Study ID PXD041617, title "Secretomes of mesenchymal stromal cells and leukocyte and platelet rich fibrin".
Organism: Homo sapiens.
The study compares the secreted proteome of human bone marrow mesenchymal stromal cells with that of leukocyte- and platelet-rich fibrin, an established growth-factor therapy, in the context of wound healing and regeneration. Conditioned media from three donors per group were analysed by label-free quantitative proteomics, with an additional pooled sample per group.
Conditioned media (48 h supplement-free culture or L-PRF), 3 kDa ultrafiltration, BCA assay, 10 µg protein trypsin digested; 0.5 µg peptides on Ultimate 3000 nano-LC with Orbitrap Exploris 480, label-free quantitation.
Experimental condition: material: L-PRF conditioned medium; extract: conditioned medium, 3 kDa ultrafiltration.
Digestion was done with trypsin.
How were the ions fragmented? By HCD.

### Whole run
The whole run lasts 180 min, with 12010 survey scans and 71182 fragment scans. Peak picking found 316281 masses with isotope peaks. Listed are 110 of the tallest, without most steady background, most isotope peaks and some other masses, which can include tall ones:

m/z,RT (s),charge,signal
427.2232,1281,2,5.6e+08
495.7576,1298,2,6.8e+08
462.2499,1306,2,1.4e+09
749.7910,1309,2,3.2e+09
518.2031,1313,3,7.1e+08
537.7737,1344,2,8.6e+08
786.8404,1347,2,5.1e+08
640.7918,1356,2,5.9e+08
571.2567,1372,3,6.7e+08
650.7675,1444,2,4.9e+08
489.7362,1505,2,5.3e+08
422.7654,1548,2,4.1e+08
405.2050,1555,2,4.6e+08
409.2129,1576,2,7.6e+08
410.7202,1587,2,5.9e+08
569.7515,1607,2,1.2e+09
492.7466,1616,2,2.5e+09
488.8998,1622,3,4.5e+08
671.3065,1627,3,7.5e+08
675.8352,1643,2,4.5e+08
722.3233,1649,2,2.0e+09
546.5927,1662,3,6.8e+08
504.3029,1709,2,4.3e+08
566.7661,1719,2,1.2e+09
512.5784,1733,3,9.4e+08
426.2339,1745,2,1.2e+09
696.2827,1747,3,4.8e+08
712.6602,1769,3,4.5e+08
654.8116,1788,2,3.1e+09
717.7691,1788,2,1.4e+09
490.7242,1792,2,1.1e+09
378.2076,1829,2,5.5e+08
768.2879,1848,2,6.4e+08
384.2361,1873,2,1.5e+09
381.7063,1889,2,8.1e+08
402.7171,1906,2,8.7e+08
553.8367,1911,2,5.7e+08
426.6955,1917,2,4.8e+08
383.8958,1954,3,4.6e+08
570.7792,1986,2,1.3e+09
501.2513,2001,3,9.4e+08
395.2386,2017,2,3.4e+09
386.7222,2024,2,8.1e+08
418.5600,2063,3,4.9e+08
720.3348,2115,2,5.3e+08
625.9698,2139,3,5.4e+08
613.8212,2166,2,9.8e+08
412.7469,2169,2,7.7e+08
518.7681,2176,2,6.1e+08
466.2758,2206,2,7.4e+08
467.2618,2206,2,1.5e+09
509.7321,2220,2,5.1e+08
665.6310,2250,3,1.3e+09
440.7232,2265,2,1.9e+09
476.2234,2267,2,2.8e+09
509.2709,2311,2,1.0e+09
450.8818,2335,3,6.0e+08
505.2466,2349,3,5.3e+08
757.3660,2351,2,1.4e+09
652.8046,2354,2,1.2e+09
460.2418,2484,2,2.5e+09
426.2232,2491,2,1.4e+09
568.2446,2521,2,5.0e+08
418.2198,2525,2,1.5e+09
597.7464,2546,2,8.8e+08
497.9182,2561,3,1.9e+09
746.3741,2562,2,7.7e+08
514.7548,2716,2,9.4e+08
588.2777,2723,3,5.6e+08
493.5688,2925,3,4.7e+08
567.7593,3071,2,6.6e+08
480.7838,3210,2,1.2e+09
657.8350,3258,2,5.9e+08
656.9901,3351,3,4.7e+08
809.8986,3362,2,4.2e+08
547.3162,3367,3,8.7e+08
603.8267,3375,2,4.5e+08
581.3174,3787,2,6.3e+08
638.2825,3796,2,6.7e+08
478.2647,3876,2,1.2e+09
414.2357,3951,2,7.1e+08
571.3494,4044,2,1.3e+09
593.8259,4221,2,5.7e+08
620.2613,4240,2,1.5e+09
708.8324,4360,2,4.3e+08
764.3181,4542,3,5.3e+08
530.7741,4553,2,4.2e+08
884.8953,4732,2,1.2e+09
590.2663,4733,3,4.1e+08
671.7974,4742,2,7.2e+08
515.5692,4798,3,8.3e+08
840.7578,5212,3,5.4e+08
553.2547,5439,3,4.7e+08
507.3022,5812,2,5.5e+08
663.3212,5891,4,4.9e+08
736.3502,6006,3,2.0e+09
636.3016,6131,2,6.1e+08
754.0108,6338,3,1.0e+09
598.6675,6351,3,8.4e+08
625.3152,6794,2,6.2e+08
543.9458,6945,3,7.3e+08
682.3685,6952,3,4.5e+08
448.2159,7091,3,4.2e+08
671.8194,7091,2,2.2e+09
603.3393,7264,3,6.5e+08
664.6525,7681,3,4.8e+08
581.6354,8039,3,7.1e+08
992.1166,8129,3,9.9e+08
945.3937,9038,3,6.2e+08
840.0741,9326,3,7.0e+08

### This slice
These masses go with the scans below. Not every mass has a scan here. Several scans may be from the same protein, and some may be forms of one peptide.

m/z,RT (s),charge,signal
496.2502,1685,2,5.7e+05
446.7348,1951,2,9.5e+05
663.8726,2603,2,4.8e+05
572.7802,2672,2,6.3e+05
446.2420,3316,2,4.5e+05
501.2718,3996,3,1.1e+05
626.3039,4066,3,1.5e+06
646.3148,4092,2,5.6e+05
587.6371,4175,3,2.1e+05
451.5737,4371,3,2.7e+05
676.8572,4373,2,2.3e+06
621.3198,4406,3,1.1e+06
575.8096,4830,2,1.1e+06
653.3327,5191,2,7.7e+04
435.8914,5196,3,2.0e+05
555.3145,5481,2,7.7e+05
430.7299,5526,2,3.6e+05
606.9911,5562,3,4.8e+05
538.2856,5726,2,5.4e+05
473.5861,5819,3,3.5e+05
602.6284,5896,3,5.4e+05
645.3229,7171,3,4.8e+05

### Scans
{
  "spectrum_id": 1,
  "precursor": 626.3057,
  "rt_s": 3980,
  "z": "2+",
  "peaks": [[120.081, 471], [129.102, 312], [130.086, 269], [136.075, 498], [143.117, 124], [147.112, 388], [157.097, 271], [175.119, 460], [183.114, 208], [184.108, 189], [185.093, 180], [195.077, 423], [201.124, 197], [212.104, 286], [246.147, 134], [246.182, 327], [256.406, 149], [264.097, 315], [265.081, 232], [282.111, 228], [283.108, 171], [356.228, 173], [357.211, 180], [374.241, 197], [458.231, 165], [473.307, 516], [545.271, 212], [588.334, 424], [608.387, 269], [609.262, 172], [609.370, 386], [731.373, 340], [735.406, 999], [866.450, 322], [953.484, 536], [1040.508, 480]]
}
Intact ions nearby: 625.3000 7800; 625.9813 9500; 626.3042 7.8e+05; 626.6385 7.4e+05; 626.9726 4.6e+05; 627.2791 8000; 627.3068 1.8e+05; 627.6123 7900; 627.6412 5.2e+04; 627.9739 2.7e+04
First choice: NPSSMFDVQVK
Estimated confidence: high
Next best: nothing close
Source protein: Glycogen phosphorylase, liver form (PYGL, P06737)
Assignments:
immonium F 120.081
y1-H2O 129.102
y1-NH3 130.086
y1 147.112
PS-CO internal 157.097
a2 184.108
PS internal 185.093
b2-NH3 195.077
b2 212.104
y2 246.182
b3-NH3 282.111
y3-H2O 356.228
y3-NH3 357.211
y3 374.241
y4 473.307
y5 588.334
y6 735.406
y7 866.450
y8 953.484
y9 1040.508

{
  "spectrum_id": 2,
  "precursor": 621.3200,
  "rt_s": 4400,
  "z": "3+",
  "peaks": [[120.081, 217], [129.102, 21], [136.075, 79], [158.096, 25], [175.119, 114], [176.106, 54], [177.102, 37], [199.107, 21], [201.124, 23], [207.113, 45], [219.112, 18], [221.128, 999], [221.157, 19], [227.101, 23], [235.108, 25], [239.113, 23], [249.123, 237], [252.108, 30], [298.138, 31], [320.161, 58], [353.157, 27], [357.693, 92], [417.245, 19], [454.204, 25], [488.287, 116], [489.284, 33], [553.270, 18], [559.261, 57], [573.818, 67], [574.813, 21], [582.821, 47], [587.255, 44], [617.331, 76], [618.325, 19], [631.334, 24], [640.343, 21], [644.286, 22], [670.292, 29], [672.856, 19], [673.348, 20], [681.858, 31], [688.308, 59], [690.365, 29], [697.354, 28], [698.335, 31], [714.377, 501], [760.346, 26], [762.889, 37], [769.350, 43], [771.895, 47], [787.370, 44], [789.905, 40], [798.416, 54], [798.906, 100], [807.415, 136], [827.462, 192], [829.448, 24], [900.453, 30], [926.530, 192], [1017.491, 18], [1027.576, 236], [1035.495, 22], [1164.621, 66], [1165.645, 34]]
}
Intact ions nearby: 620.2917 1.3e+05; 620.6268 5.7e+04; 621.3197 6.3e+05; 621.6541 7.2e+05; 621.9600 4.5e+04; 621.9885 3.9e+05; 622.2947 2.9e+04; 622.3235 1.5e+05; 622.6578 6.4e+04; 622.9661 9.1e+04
First choice: TFAYTNHTVLPEALER
Estimated confidence: high
Next best: nothing close
Source protein: Glycogen phosphorylase, liver form (PYGL, P06737)
Assignments:
immonium F 120.081
immonium Y 136.075
y1 175.119
PE-CO internal 199.107
TV internal 201.124
AY-CO internal 207.113
FA internal 219.112
a2 221.128
PE internal 227.101
AY internal 235.108
HT internal 239.113
b2 249.123
NH internal 252.108
PEA internal 298.138
b3 320.161
TNH internal 353.157
y6(2+) 357.693
y3 417.245
TNHT internal 454.204
y4 488.287
y10-H2O(2+) 573.818
y10(2+) 582.821
y5 617.331
y11-NH3(2+) 631.334
y12-NH3(2+) 681.858
y12(2+) 690.365
y6-NH3 697.354
y6 714.377
y13-H2O(2+) 762.889
y13(2+) 771.895
y14-H2O(2+) 798.416
y14-NH3(2+) 798.906
y14(2+) 807.415
y7 827.462
y8 926.530
y9 1027.576
b9 1035.495

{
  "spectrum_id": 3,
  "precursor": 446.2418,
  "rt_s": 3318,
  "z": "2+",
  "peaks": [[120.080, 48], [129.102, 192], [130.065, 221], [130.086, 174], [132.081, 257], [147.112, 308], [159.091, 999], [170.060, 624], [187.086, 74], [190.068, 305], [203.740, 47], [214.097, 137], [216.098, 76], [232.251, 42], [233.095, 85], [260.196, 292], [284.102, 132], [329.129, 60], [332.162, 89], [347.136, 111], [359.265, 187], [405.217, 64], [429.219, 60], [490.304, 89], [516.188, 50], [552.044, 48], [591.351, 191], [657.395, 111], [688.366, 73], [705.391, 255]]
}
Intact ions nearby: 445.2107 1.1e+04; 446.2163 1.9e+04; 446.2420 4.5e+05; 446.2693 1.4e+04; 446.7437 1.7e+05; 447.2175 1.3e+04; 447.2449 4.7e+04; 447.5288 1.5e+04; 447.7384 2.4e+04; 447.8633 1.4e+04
First choice: WNTMVLK
Estimated confidence: high
Next best: nothing close
Source protein: Glycogen phosphorylase, liver form (PYGL, P06737)
Assignments:
y1-H2O 129.102
y1-NH3 130.086
y1 147.112
immonium W 159.091
NT internal 216.098
TM internal 233.095
y2 260.196
b2-NH3 284.102
NTM-H2O internal 329.129
TMV internal 332.162
NTM internal 347.136
y3 359.265
y4 490.304
b4-NH3 516.188
y5 591.351
y6-NH3 688.366
y6 705.391

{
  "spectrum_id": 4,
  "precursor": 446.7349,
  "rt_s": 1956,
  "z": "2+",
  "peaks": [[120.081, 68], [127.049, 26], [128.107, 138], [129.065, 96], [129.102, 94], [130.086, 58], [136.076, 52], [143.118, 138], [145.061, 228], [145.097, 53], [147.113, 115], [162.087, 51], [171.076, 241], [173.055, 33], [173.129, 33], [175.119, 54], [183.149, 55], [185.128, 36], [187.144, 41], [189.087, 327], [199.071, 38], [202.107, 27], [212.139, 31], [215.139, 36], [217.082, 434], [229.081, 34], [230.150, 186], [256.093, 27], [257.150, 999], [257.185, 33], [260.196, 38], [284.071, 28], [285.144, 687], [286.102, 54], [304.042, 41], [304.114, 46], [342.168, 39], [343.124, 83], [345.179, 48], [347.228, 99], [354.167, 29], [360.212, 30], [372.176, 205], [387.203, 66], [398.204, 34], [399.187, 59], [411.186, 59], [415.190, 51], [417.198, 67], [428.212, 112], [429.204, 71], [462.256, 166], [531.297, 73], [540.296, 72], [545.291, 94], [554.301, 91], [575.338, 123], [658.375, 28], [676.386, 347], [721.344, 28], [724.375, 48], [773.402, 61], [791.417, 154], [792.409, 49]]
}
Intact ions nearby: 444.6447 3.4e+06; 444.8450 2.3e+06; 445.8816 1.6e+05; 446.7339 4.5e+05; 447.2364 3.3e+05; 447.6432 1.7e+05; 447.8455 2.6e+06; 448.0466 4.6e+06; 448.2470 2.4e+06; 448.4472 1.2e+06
First choice: TDTLDSIK
Estimated confidence: high
Next best: nothing close
Source protein: Carbonic anhydrase 13 (CA13, Q8N1Q1)
Assignments:
y1-H2O 129.102
y1-NH3 130.086
y1 147.113
a2 189.087
b2-H2O 199.071
b2 217.082
y2 260.196
y3 347.228
y7-H2O(2+) 387.203
TLDS internal 417.198
y4 462.256
y5 575.338
y6-H2O 658.375
y6 676.386
y7-H2O 773.402
y7 791.417

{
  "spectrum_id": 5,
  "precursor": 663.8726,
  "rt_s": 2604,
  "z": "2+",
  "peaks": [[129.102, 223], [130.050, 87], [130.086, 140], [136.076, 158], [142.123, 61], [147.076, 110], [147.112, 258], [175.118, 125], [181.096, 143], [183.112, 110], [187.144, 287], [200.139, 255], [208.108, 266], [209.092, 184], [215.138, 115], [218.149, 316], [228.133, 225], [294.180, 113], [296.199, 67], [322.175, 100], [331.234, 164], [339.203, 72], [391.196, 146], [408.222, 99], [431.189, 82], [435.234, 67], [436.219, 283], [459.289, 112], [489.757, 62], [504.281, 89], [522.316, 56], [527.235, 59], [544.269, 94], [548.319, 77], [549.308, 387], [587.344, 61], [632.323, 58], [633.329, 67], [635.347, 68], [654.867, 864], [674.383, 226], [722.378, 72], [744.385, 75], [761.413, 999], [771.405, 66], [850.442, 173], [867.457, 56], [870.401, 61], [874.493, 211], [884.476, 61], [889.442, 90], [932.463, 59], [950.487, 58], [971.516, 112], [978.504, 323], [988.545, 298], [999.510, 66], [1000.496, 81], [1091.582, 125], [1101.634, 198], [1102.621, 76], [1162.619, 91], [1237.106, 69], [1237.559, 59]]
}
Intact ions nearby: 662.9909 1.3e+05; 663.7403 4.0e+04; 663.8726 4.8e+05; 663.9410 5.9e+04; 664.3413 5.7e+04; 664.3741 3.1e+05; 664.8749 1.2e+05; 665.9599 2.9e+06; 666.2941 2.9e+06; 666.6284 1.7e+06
First choice: QPINISSQQLAK
Estimated confidence: high
Next best: nothing close
Source protein: Carbonic anhydrase 13 (CA13, Q8N1Q1)
Assignments:
y1-H2O 129.102
y1-NH3 130.086
y1 147.112
y2-H2O 200.139
b2-H2O 208.108
b2-NH3 209.092
y2 218.149
IN internal 228.133
b3-NH3 322.175
y3 331.234
b3 339.203
SSQQ internal 431.189
b4-H2O 435.234
b4-NH3 436.219
y4 459.289
b5-H2O 548.319
b5-NH3 549.308
y5 587.344
b6-H2O 635.347
precursor-H2O(2+) 654.867
y6 674.383
b7-H2O 722.378
y7-NH3 744.385
y7 761.413
b8-H2O 850.442
y8 874.493
y9-NH3 971.516
b9-H2O 978.504
y9 988.545
b10-H2O 1091.582
y10 1101.634
b11-H2O 1162.619

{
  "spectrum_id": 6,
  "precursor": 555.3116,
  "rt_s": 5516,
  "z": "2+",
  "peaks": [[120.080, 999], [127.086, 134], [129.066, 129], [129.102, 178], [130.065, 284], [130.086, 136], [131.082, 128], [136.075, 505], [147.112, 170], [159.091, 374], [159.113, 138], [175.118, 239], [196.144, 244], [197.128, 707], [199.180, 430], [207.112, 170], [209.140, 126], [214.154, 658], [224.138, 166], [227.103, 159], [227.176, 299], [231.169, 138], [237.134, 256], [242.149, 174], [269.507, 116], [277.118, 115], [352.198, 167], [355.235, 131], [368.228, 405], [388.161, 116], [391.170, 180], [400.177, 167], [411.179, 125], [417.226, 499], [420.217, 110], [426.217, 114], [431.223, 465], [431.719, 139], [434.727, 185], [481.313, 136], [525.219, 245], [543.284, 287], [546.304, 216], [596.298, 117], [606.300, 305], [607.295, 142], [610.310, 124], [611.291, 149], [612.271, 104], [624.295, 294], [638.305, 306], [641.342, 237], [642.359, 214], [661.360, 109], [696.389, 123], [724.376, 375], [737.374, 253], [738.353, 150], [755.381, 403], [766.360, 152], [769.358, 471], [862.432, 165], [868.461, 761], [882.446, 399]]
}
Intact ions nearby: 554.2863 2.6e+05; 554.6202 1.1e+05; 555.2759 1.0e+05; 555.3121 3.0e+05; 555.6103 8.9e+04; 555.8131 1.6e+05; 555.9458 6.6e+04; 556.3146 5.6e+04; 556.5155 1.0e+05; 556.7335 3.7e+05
First choice: QLLNC[Carbamidomethyl]LHVI
Estimated confidence: high
Next best: nothing close
Source protein: Glycogen phosphorylase, liver form (PYGL, P06737) (or a close relative)
Assignments:
a2 214.154
b2-H2O 224.138
y2 231.169
b2 242.149
b3 355.235
y3 368.228
LNC[Carbamidomethyl] internal 388.161
C[Carbamidomethyl]LH internal 411.179
b7-H2O(2+) 431.223
b7-NH3(2+) 431.719
y4 481.313
NC[Carbamidomethyl]LH internal 525.219
precursor-H2O(2+) 546.304
b5-H2O 611.291
b5-NH3 612.271
y5 641.342
b6-H2O 724.376
y6-NH3 738.353
y6 755.381
b7-NH3 862.432
y7 868.461

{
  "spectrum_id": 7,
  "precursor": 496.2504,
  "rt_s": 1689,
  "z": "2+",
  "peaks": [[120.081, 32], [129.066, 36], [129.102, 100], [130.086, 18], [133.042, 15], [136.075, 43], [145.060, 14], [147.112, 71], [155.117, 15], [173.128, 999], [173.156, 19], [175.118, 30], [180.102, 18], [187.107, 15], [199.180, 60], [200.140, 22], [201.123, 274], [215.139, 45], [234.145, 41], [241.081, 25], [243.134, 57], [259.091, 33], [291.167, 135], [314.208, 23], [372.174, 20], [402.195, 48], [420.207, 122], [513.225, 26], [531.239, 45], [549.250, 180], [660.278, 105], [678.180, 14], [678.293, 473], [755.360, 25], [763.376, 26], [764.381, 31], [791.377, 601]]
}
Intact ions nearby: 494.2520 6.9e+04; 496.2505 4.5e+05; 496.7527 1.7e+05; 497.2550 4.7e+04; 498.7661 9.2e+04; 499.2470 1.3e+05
First choice: SLIEEEGSK
Estimated confidence: high
Next best: nothing close
Source protein: Glycogen phosphorylase, liver form (PYGL, P06737)
Assignments:
y1-H2O 129.102
y1-NH3 130.086
GS internal 145.060
y1 147.112
a2 173.128
b2 201.123
IE-CO internal 215.139
y2 234.145
EE-H2O internal 241.081
IE internal 243.134
EE internal 259.091
y3 291.167
b3 314.208
IEE internal 372.174
y4-H2O 402.195
y4 420.207
y5-H2O 531.239
y5 549.250
y6-H2O 660.278
y6 678.293
y7 791.377

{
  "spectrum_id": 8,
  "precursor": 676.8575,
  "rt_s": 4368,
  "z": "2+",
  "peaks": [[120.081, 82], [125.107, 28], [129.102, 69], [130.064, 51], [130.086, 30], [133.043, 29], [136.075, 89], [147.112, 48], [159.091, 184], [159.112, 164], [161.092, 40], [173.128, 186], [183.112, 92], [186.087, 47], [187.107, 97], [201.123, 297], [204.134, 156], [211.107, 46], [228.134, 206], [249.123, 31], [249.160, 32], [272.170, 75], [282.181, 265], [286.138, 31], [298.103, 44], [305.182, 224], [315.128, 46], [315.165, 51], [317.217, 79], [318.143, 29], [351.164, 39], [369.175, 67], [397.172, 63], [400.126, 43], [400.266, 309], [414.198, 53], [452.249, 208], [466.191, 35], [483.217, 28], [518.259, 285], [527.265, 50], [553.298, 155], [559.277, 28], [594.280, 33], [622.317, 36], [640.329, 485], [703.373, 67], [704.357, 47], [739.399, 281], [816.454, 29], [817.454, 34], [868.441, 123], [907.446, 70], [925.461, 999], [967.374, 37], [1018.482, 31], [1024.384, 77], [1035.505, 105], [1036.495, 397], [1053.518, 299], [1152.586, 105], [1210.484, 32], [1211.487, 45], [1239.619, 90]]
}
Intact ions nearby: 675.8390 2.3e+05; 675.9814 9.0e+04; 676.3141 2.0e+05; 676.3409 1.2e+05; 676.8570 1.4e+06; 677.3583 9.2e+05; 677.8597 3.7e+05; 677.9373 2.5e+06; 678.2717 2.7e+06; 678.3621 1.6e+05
First choice: LSVQGEVSTFTGK
Estimated confidence: high
Next best: nothing close
Source protein: Malectin (MLEC, Q14165)
Assignments:
immonium F 120.081
y1-H2O 129.102
y1-NH3 130.086
y1 147.112
a2 173.128
b2-H2O 183.112
QG internal 186.087
y2-NH3 187.107
b2 201.123
y2 204.134
VQ internal 228.134
TF internal 249.123
b3-H2O 282.181
GEV internal 286.138
y3 305.182
QGE internal 315.128
SVQ internal 315.165
VQGE internal 414.198
y4 452.249
y10-H2O(2+) 518.259
y10(2+) 527.265
y5 553.298
y6-H2O 622.317
y6 640.329
y7 739.399
y8 868.441
y9-H2O 907.446
y9 925.461
y10-H2O 1035.505
y10-NH3 1036.495
y10 1053.518
y11 1152.586
y12 1239.619

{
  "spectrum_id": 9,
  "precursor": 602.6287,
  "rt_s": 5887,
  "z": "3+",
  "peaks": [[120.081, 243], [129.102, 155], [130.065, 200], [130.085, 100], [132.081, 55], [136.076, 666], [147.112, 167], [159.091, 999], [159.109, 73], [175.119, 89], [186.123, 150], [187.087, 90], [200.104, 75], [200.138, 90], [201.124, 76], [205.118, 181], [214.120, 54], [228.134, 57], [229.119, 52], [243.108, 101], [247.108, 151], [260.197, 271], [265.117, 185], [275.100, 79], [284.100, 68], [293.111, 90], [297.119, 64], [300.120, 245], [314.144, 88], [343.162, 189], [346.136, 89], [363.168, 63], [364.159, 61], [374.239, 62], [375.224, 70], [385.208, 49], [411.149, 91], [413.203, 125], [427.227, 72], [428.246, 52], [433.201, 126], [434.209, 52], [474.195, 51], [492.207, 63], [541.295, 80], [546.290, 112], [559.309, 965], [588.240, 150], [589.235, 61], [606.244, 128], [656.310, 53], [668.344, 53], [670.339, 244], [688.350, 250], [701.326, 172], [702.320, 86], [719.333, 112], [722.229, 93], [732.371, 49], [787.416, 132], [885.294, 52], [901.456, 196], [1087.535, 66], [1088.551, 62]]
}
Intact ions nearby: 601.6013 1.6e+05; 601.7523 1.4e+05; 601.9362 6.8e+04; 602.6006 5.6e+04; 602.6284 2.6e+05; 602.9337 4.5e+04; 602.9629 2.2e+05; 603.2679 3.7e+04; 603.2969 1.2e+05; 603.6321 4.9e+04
First choice: EYAQNIWNVEPSDLK
Estimated confidence: high
Next best: nothing close
Source protein: Glycogen phosphorylase, liver form (PYGL, P06737)
Assignments:
y1-H2O 129.102
y1-NH3 130.085
immonium Y 136.076
y1 147.112
immonium W 159.091
NV-CO internal 186.123
AQ internal 200.104
NI-CO internal 200.138
VE-CO internal 201.124
NV internal 214.120
NI internal 228.134
VE internal 229.119
QN internal 243.108
y2 260.197
a2 265.117
b2-H2O 275.100
b2 293.111
PSD internal 300.120
AQN internal 314.144
NVE internal 343.162
b3-H2O 346.136
YAQ internal 363.168
y3 375.224
y7-H2O(2+) 385.208
VEPS internal 413.203
AQNI internal 427.227
b4-H2O 474.195
b4 492.207
y5-H2O 541.295
y5 559.309
b5-H2O 588.240
b5 606.244
y6-H2O 670.339
y6 688.350
b6-H2O 701.326
b6 719.333
y7 787.416
y8 901.456
y9 1087.535

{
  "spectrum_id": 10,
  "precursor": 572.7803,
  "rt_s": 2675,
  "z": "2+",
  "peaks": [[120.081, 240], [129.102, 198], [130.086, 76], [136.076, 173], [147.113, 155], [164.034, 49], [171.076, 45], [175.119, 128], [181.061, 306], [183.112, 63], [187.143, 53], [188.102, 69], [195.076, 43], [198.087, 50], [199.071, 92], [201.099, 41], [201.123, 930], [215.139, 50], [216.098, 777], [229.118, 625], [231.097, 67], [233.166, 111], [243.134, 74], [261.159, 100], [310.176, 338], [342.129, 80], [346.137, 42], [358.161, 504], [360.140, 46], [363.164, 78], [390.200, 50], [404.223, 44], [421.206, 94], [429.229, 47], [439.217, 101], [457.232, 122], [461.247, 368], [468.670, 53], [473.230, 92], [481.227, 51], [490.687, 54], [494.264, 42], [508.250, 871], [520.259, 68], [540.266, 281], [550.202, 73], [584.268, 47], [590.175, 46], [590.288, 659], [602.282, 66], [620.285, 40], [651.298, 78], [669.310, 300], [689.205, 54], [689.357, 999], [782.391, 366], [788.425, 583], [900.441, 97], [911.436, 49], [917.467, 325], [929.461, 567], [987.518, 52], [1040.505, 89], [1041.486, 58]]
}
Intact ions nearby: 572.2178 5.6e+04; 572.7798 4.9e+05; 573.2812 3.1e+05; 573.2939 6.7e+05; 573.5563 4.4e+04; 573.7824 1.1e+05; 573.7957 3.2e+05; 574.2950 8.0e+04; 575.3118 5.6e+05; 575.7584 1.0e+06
First choice: SQFLETEYK
Estimated confidence: high
Next best: nothing close
Source protein: Glycogen phosphorylase, liver form (PYGL, P06737)
Assignments:
immonium F 120.081
y1-H2O 129.102
y1-NH3 130.086
immonium Y 136.076
y1 147.113
a2 188.102
b2-H2O 198.087
b2-NH3 199.071
b2 216.098
y2 310.176
ETE-H2O internal 342.129
b3-NH3 346.137
ETE internal 360.140
b3 363.164
FLE internal 390.200
y3-H2O 421.206
y3 439.217
y8-H2O(2+) 520.259
y4 540.266
y5-H2O 651.298
y5 669.310
y6 782.391
y7 929.461

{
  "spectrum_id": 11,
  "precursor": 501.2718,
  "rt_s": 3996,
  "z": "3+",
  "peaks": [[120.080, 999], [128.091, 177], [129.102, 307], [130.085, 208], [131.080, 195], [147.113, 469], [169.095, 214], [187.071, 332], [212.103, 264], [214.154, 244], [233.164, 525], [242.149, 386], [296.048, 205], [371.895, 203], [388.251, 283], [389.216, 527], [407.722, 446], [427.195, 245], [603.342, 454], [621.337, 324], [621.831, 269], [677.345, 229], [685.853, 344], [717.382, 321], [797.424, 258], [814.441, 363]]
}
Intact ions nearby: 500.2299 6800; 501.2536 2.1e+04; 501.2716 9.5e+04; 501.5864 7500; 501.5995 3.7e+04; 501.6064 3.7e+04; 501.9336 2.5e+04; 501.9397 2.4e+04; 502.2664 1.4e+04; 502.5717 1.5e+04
First choice: FLQIGEPNSQLQK
Estimated confidence: high
Next best: nothing close
Source protein: Carbonic anhydrase 13 (CA13, Q8N1Q1)
Assignments:
immonium F 120.080
y1-H2O 129.102
y1-NH3 130.085
y1 147.113
GE internal 187.071
PN internal 212.103
LQ-CO internal 214.154
a2 233.164
LQ internal 242.149
y3 388.251
b3 389.216
y7(2+) 407.722
y5 603.342
y11(2+) 621.337
y6 717.382
y7-NH3 797.424
y7 814.441

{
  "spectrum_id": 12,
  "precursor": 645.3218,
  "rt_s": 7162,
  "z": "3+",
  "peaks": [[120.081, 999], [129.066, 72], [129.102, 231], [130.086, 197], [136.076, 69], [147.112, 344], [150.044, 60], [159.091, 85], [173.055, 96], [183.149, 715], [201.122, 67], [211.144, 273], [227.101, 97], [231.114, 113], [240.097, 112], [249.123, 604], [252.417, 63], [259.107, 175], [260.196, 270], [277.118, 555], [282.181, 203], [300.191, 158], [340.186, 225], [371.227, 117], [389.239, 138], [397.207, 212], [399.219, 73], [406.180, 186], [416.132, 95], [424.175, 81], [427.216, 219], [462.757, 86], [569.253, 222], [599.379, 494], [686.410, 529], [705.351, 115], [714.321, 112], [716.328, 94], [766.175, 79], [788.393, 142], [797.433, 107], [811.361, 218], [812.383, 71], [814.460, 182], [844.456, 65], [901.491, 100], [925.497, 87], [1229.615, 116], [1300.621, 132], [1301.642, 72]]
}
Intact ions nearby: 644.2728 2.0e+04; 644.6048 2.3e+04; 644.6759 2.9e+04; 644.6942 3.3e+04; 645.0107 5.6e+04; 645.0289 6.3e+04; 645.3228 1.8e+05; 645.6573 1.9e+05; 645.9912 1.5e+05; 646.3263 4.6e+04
First choice: EFFPIADGDQQSPIEIK
Estimated confidence: high
Next best: nothing close
Source protein: Carbonic anhydrase 13 (CA13, Q8N1Q1)
Assignments:
immonium F 120.081
y1-H2O 129.102
y1-NH3 130.086
y1 147.112
DG internal 173.055
PI-CO internal 183.149
PI internal 211.144
a2 249.123
b2-H2O 259.107
y2 260.196
b2 277.118
PIA internal 282.181
y5(2+) 300.191
PIE internal 340.186
y3-H2O 371.227
y3 389.239
PIAD internal 397.207
y7-NH3(2+) 399.219
b3-H2O 406.180
SPIE internal 427.216
y8-H2O(2+) 462.757
PIADGD internal 569.253
y5 599.379
y6 686.410
b6 705.351
y7-NH3 797.433
y7 814.460
y8-NH3 925.497
y11 1229.615
y12 1300.621

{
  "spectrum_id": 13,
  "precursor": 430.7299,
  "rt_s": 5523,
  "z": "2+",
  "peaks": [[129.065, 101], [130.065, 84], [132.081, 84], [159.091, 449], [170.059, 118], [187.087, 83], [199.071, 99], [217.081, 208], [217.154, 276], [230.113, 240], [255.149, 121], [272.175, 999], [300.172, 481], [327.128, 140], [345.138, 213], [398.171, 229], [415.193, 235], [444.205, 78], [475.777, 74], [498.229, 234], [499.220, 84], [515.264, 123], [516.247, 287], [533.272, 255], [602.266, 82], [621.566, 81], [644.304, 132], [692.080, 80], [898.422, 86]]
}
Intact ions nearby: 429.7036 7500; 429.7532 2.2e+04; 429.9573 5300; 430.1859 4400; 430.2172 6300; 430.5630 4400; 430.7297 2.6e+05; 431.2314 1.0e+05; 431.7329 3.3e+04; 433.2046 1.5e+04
First choice: WIDTQVV
Estimated confidence: fairly high
Next best: nothing close
Source protein: Glycogen phosphorylase, liver form (PYGL, P06737) (or a close relative)
Assignments:
immonium W 159.091
DT-H2O internal 199.071
DT internal 217.081
y2 217.154
TQ internal 230.113
a2 272.175
b2 300.172
DTQ-H2O internal 327.128
DTQ internal 345.138
b3 415.193
DTQV internal 444.205
b4-H2O 498.229
b4 516.247
b5 644.304

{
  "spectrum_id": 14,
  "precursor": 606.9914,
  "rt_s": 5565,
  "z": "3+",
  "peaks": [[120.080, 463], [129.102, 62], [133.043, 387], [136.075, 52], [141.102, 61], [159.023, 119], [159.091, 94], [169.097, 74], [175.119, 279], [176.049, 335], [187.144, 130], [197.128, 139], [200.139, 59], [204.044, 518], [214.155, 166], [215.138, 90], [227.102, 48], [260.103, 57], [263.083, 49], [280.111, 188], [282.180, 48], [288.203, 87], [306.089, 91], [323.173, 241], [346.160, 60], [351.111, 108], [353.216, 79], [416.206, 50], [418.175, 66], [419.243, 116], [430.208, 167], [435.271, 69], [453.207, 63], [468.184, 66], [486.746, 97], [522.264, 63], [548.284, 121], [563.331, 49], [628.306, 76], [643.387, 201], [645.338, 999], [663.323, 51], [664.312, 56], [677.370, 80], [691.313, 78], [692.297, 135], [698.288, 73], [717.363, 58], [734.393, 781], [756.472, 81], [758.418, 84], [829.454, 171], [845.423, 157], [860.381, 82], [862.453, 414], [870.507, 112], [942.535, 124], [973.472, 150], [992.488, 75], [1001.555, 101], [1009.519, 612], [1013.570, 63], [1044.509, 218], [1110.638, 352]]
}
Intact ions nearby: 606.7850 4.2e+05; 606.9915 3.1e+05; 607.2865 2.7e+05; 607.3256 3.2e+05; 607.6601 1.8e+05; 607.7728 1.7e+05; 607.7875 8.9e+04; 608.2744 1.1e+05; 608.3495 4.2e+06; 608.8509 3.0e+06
First choice: QLNDTHPALAIPELMR
Estimated confidence: high
Next best: nothing close
Source protein: Glycogen phosphorylase, liver form (PYGL, P06737)
Assignments:
y1 175.119
a2 214.155
PAL internal 282.180
y5(2+) 323.173
b6-H2O(2+) 346.160
PALA internal 353.216
y3 419.243
b8-H2O(2+) 430.208
b4-H2O 453.207
NDTH internal 468.184
b9-H2O(2+) 486.746
b10-H2O(2+) 522.264
y4 548.284
y5-NH3 628.306
y5 645.338
b6-H2O 691.313
b6-NH3 692.297
y6 758.418
y7 829.454
b8-NH3 860.381
y8 942.535
b9-NH3 973.472
y9 1013.570
b10-NH3 1044.509
y10 1110.638

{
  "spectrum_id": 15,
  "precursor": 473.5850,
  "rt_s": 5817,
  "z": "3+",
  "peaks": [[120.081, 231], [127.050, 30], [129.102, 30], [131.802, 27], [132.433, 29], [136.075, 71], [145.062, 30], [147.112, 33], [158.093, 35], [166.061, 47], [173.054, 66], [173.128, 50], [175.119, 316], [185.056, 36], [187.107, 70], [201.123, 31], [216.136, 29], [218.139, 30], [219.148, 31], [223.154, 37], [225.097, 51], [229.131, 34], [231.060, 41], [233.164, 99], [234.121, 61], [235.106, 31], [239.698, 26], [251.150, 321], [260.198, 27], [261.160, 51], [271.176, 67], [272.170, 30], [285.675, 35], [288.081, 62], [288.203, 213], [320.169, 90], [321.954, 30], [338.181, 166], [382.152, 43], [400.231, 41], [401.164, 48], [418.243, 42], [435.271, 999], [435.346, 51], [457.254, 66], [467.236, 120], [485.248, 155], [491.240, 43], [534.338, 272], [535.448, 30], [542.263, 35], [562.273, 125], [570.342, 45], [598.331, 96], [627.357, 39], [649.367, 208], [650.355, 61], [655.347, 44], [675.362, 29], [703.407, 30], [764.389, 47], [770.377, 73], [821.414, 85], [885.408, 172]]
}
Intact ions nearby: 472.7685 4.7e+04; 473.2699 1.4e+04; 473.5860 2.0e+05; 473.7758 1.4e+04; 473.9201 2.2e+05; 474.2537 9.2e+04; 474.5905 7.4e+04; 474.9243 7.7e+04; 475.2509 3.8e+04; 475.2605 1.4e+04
First choice: LHSFLGDDVFLR
Estimated confidence: high
Next best: nothing close
Source protein: Glycogen phosphorylase, liver form (PYGL, P06737)
Assignments:
immonium F 120.081
GD-CO internal 145.062
y1-NH3 158.093
GD internal 173.054
y1 175.119
y3(2+) 218.139
a2 223.154
HS internal 225.097
DD internal 231.060
FL-CO internal 233.164
b4-H2O(2+) 234.121
SF internal 235.106
b2 251.150
FL internal 261.160
y2-NH3 271.176
GDD internal 288.081
y2 288.203
b3-H2O 320.169
b3 338.181
LGDD internal 401.164
y3-NH3 418.243
y3 435.271
a4 457.254
b4-H2O 467.236
b4 485.248
y4 534.338
a5 570.342
b5 598.331
a6 627.357
y5 649.367
b6 655.347
y6 764.389
b7 770.377
y7 821.414
b8 885.408

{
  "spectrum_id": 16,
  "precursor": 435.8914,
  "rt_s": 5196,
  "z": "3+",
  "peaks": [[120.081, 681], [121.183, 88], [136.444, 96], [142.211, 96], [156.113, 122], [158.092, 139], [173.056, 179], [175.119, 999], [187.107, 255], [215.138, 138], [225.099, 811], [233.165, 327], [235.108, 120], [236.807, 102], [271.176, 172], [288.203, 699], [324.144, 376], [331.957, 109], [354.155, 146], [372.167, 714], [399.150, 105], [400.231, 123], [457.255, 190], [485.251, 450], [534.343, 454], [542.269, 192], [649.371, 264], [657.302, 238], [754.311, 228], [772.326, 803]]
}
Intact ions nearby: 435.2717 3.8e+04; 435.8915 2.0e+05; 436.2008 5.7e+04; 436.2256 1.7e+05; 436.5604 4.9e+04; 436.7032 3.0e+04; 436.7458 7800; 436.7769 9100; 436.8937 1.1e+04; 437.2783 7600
Compared with scan 15, this peptide measures about 113.08 Da lighter. Recurring here: that scan's y1, y2, y4 and y5. Shifted by that mass: scan 15's b3 to 225.099 (b2 here), b4 to 372.167 (b3 here), b5 to 485.251 (b4 here), b6 to 542.269 (b5 here), b7 to 657.302 (b6 here).
First choice: HSFLGDDVFLR
Estimated confidence: high
Next best: nothing close
Source protein: Glycogen phosphorylase, liver form (PYGL, P06737)
Assignments:
immonium F 120.081
y1-NH3 158.092
GD internal 173.056
y1 175.119
b2 225.099
SF internal 235.108
y2-NH3 271.176
y2 288.203
b3-H2O 354.155
b3 372.167
a4 457.255
b4 485.251
y4 534.343
b5 542.269
y5 649.371
b6 657.302
b7-H2O 754.311
b7 772.326

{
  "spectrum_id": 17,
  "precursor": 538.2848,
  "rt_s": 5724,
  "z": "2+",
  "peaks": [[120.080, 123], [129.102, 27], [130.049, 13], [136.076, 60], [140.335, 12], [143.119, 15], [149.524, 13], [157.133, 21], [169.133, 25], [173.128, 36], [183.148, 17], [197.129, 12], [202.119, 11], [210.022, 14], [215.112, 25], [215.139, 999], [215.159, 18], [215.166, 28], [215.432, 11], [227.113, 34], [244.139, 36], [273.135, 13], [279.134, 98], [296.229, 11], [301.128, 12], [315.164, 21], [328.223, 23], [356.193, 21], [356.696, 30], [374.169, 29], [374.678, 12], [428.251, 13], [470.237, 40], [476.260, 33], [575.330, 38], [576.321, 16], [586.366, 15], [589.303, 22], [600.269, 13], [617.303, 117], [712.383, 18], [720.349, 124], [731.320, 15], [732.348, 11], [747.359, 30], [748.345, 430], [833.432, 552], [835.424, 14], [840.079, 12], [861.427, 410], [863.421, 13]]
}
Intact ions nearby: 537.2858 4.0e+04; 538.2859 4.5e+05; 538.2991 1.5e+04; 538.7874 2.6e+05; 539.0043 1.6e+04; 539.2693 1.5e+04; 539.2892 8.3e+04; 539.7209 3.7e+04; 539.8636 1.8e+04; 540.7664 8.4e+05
First choice: SRPEFMLPV
Estimated confidence: high
Next best: nothing close
Source protein: Glycogen phosphorylase, liver form (PYGL, P06737)
Assignments:
immonium F 120.080
y2-H2O 197.129
y2 215.139
b2-NH3 227.113
b2 244.139
y3 328.223
PEF internal 374.169
b6(2+) 374.678
b4 470.237
b5 617.303
a6 720.349
b6-NH3 731.320
b6 748.345
a7 833.432
b7 861.427

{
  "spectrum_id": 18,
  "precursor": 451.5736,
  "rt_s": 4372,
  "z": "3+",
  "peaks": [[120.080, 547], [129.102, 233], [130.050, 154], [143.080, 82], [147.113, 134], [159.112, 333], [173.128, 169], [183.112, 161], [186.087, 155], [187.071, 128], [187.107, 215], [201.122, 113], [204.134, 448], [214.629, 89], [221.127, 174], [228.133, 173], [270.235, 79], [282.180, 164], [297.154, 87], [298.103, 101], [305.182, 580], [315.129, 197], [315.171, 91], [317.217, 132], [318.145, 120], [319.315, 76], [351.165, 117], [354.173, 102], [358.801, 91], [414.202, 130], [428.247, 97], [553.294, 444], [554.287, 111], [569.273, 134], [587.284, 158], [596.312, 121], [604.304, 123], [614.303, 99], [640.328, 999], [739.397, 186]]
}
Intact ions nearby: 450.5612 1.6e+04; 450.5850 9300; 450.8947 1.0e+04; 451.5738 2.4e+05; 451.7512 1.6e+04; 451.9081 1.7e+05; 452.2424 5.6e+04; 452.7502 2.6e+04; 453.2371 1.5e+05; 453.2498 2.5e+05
The same neutral mass as scan 8, in a different charge state and at about the same time. Recurring here: scan 8's b2, y1, y2, y3, y5, y6 and y7.
First choice: LSVQGEVSTFTGK
Estimated confidence: high
Next best: nothing close
Source protein: Malectin (MLEC, Q14165)
Assignments:
immonium F 120.080
y1-H2O 129.102
y1 147.113
a2 173.128
b2-H2O 183.112
QG internal 186.087
GE internal 187.071
y2-NH3 187.107
b2 201.122
y2 204.134
VQ internal 228.133
b3-H2O 282.180
y3 305.182
QGE internal 315.129
b4 428.247
y5 553.294
b6-H2O 596.312
b6 614.303
y6 640.328
y7 739.397

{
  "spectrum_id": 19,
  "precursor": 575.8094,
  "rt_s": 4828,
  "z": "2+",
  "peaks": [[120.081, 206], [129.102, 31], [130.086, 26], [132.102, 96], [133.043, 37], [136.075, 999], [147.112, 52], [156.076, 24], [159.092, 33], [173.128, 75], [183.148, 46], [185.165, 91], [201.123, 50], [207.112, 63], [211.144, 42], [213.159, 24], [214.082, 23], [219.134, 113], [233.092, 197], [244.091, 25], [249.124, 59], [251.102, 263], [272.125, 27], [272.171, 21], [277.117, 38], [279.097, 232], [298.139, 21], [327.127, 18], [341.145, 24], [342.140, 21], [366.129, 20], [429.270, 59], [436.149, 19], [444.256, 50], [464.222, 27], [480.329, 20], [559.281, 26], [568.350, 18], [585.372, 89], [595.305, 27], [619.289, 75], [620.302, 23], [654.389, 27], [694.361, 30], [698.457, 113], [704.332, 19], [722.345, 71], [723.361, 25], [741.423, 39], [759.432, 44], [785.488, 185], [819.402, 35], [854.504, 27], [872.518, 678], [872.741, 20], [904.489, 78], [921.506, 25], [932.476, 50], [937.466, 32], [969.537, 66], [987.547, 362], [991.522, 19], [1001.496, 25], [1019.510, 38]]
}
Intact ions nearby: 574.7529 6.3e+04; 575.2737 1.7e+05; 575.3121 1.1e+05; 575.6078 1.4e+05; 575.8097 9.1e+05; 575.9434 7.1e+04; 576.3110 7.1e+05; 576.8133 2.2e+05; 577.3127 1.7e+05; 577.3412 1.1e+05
First choice: YDSSLRPLSI
Estimated confidence: high
Next best: nothing close
Source protein: Carbonic anhydrase 13 (CA13, Q8N1Q1)
Assignments:
y1 132.102
immonium Y 136.075
PL-CO internal 183.148
y2-H2O 201.123
PL internal 211.144
y2 219.134
a2 251.102
b2 279.097
b3 366.129
y4 429.270
SSLR internal 444.256
LRPL internal 480.329
y5-NH3 568.350
y5 585.372
y6 698.457
b6-H2O 704.332
b6 722.345
y7 785.488
b7 819.402
y8-H2O 854.504
y8 872.518
a8 904.489
b8 932.476
y9-H2O 969.537
y9 987.547
a9 991.522
b9-H2O 1001.496
b9 1019.510

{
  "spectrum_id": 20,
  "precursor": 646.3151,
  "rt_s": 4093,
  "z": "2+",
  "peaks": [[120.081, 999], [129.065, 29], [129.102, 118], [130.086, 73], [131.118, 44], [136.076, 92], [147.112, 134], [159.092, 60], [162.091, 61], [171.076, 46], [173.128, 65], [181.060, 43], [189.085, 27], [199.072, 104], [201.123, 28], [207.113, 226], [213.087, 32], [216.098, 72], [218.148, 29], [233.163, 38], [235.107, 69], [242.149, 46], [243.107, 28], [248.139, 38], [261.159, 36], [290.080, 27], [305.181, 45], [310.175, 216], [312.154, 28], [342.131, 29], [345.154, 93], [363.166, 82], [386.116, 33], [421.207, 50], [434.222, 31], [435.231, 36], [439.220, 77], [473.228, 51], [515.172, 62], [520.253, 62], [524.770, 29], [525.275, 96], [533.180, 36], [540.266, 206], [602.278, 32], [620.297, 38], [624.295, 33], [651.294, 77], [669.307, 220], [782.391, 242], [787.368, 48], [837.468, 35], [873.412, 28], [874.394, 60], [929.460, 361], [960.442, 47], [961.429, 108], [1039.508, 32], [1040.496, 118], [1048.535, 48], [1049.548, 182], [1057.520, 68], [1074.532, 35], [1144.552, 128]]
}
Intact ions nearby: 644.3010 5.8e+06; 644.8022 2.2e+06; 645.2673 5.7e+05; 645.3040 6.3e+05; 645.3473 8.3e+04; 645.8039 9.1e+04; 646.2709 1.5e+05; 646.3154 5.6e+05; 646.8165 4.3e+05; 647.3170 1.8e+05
Against scan 10, the neutral mass is about 147.07 Da heavier. Shared peaks include scan 10's y1, y2, y3, y4, y5, y6 and y7. Shifted by that mass: that scan's b2 to 363.166 (b3 here).
First choice: FSQFLETEYK
Estimated confidence: high
Next best: nothing close
Source protein: Glycogen phosphorylase, liver form (PYGL, P06737)
Assignments:
immonium F 120.081
y1-H2O 129.102
y1-NH3 130.086
immonium Y 136.076
y1 147.112
a2 207.113
SQ internal 216.098
FL-CO internal 233.163
b2 235.107
FL internal 261.159
y2 310.175
b3-H2O 345.154
b3 363.166
y3-H2O 421.207
y3 439.220
y8-H2O(2+) 520.253
y4 540.266
y5-H2O 651.294
y5 669.307
y6 782.391
y7 929.460
y8-H2O 1039.508
y8-NH3 1040.496
y8 1057.520
y9 1144.552

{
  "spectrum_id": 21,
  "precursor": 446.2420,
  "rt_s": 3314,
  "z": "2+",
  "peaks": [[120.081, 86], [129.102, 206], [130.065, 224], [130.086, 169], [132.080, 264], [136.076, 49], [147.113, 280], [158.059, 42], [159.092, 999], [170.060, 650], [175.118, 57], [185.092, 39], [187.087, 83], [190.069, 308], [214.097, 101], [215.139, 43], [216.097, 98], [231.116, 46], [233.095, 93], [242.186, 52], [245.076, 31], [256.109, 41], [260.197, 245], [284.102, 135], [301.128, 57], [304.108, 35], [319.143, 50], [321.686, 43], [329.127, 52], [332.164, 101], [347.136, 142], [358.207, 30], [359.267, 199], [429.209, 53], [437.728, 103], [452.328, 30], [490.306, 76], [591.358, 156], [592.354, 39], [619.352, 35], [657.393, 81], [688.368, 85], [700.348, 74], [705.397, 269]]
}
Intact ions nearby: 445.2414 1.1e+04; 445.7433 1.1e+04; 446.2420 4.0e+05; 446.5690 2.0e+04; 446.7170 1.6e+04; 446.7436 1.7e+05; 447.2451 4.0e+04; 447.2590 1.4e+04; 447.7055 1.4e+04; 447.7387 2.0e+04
Same precursor as scan 3 and at about the same time. Shared peaks include scan 3's y1, y2, y3, y4, y5 and y6.
First choice: WNTMVLK
Estimated confidence: high
Next best: nothing close
Source protein: Glycogen phosphorylase, liver form (PYGL, P06737)
Assignments:
y1-H2O 129.102
y1-NH3 130.086
y1 147.113
immonium W 159.092
NT internal 216.097
MV internal 231.116
TM internal 233.095
y2-H2O 242.186
y2 260.197
b2-NH3 284.102
b2 301.128
NTM-H2O internal 329.127
TMV internal 332.164
NTM internal 347.136
y3 359.267
precursor-NH3(2+) 437.728
y4 490.306
y5 591.358
y6-NH3 688.368
y6 705.397

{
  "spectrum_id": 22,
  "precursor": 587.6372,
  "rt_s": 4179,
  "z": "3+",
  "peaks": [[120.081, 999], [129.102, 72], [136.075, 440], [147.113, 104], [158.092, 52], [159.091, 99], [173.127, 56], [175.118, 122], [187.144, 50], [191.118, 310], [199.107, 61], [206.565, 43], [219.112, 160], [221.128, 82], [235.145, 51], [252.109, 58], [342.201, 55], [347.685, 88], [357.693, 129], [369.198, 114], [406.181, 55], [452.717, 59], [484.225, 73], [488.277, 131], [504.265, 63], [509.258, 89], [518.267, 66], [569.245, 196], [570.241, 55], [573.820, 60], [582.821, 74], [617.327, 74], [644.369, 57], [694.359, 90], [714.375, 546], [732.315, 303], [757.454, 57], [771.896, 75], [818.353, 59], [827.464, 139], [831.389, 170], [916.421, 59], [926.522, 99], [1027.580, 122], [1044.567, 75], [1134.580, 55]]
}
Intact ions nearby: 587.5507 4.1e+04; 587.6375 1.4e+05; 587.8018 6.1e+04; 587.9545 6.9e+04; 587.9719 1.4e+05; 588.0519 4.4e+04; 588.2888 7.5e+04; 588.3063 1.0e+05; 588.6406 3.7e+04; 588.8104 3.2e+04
Relative to scan 2, this peptide measures about 101.05 Da lighter. Shared peaks include that scan's y5, y6, y6(2+), y7, y8, y9, y10(2+) and y13(2+). Moved by the same mass: that scan's b3 to 219.112 (b2 here).
First choice: FAYTNHTVLPEALER
Estimated confidence: high
Next best: nothing close
Source protein: Glycogen phosphorylase, liver form (PYGL, P06737)
Assignments:
immonium F 120.081
immonium Y 136.075
y1-NH3 158.092
y1 175.118
a2 191.118
b2 219.112
NH internal 252.109
y6(2+) 357.693
y4 488.277
y10-H2O(2+) 573.820
y10(2+) 582.821
y5 617.327
y6 714.375
y13(2+) 771.896
b7-NH3 818.353
y7 827.464
b8-H2O 916.421
y8 926.522
y9 1027.580

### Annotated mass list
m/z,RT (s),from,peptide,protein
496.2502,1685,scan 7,SLIEEEGSK,PYGL
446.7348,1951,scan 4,TDTLDSIK,CA13
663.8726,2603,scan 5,QPINISSQQLAK,CA13
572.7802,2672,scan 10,SQFLETEYK,PYGL
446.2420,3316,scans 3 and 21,WNTMVLK,PYGL
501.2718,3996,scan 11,FLQIGEPNSQLQK,CA13
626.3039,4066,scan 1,NPSSMFDVQVK,PYGL
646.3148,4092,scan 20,FSQFLETEYK,PYGL
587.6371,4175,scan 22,FAYTNHTVLPEALER,PYGL
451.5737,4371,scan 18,LSVQGEVSTFTGK,MLEC
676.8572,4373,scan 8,LSVQGEVSTFTGK,MLEC
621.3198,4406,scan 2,TFAYTNHTVLPEALER,PYGL
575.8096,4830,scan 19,YDSSLRPLSI,CA13
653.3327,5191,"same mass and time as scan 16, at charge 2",HSFLGDDVFLR,PYGL
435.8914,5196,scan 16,HSFLGDDVFLR,PYGL
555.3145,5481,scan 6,QLLNC[Carbamidomethyl]LHVI,PYGL (or a close relative)
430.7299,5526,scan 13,WIDTQVV,PYGL (or a close relative)
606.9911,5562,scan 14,QLNDTHPALAIPELMR,PYGL
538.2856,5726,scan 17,SRPEFMLPV,PYGL
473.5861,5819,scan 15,LHSFLGDDVFLR,PYGL
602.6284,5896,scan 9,EYAQNIWNVEPSDLK,PYGL
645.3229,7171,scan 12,EFFPIADGDQQSPIEIK,CA13

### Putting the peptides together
- Scans 1, 2, 3, 6, 7, 9, 10, 13, 14, 15, 16, 17, 20, 21 and 22: 14 peptides of Glycogen phosphorylase, liver form (PYGL, P06737). These scans cover residues 193-201, 216-222, 337-352, 372-387, 430-438, 522-533, 546-555, 559-569, 577-585, 798-804 and 820-834 of its 847 residues. 2 of the peptides could also come from a close relative.
- Scans 4, 5, 11, 12 and 19: 5 peptides of Carbonic anhydrase 13 (CA13, Q8N1Q1). These scans cover residues 19-35, 41-50, 148-160, 162-169 and 215-226 of its 262 residues.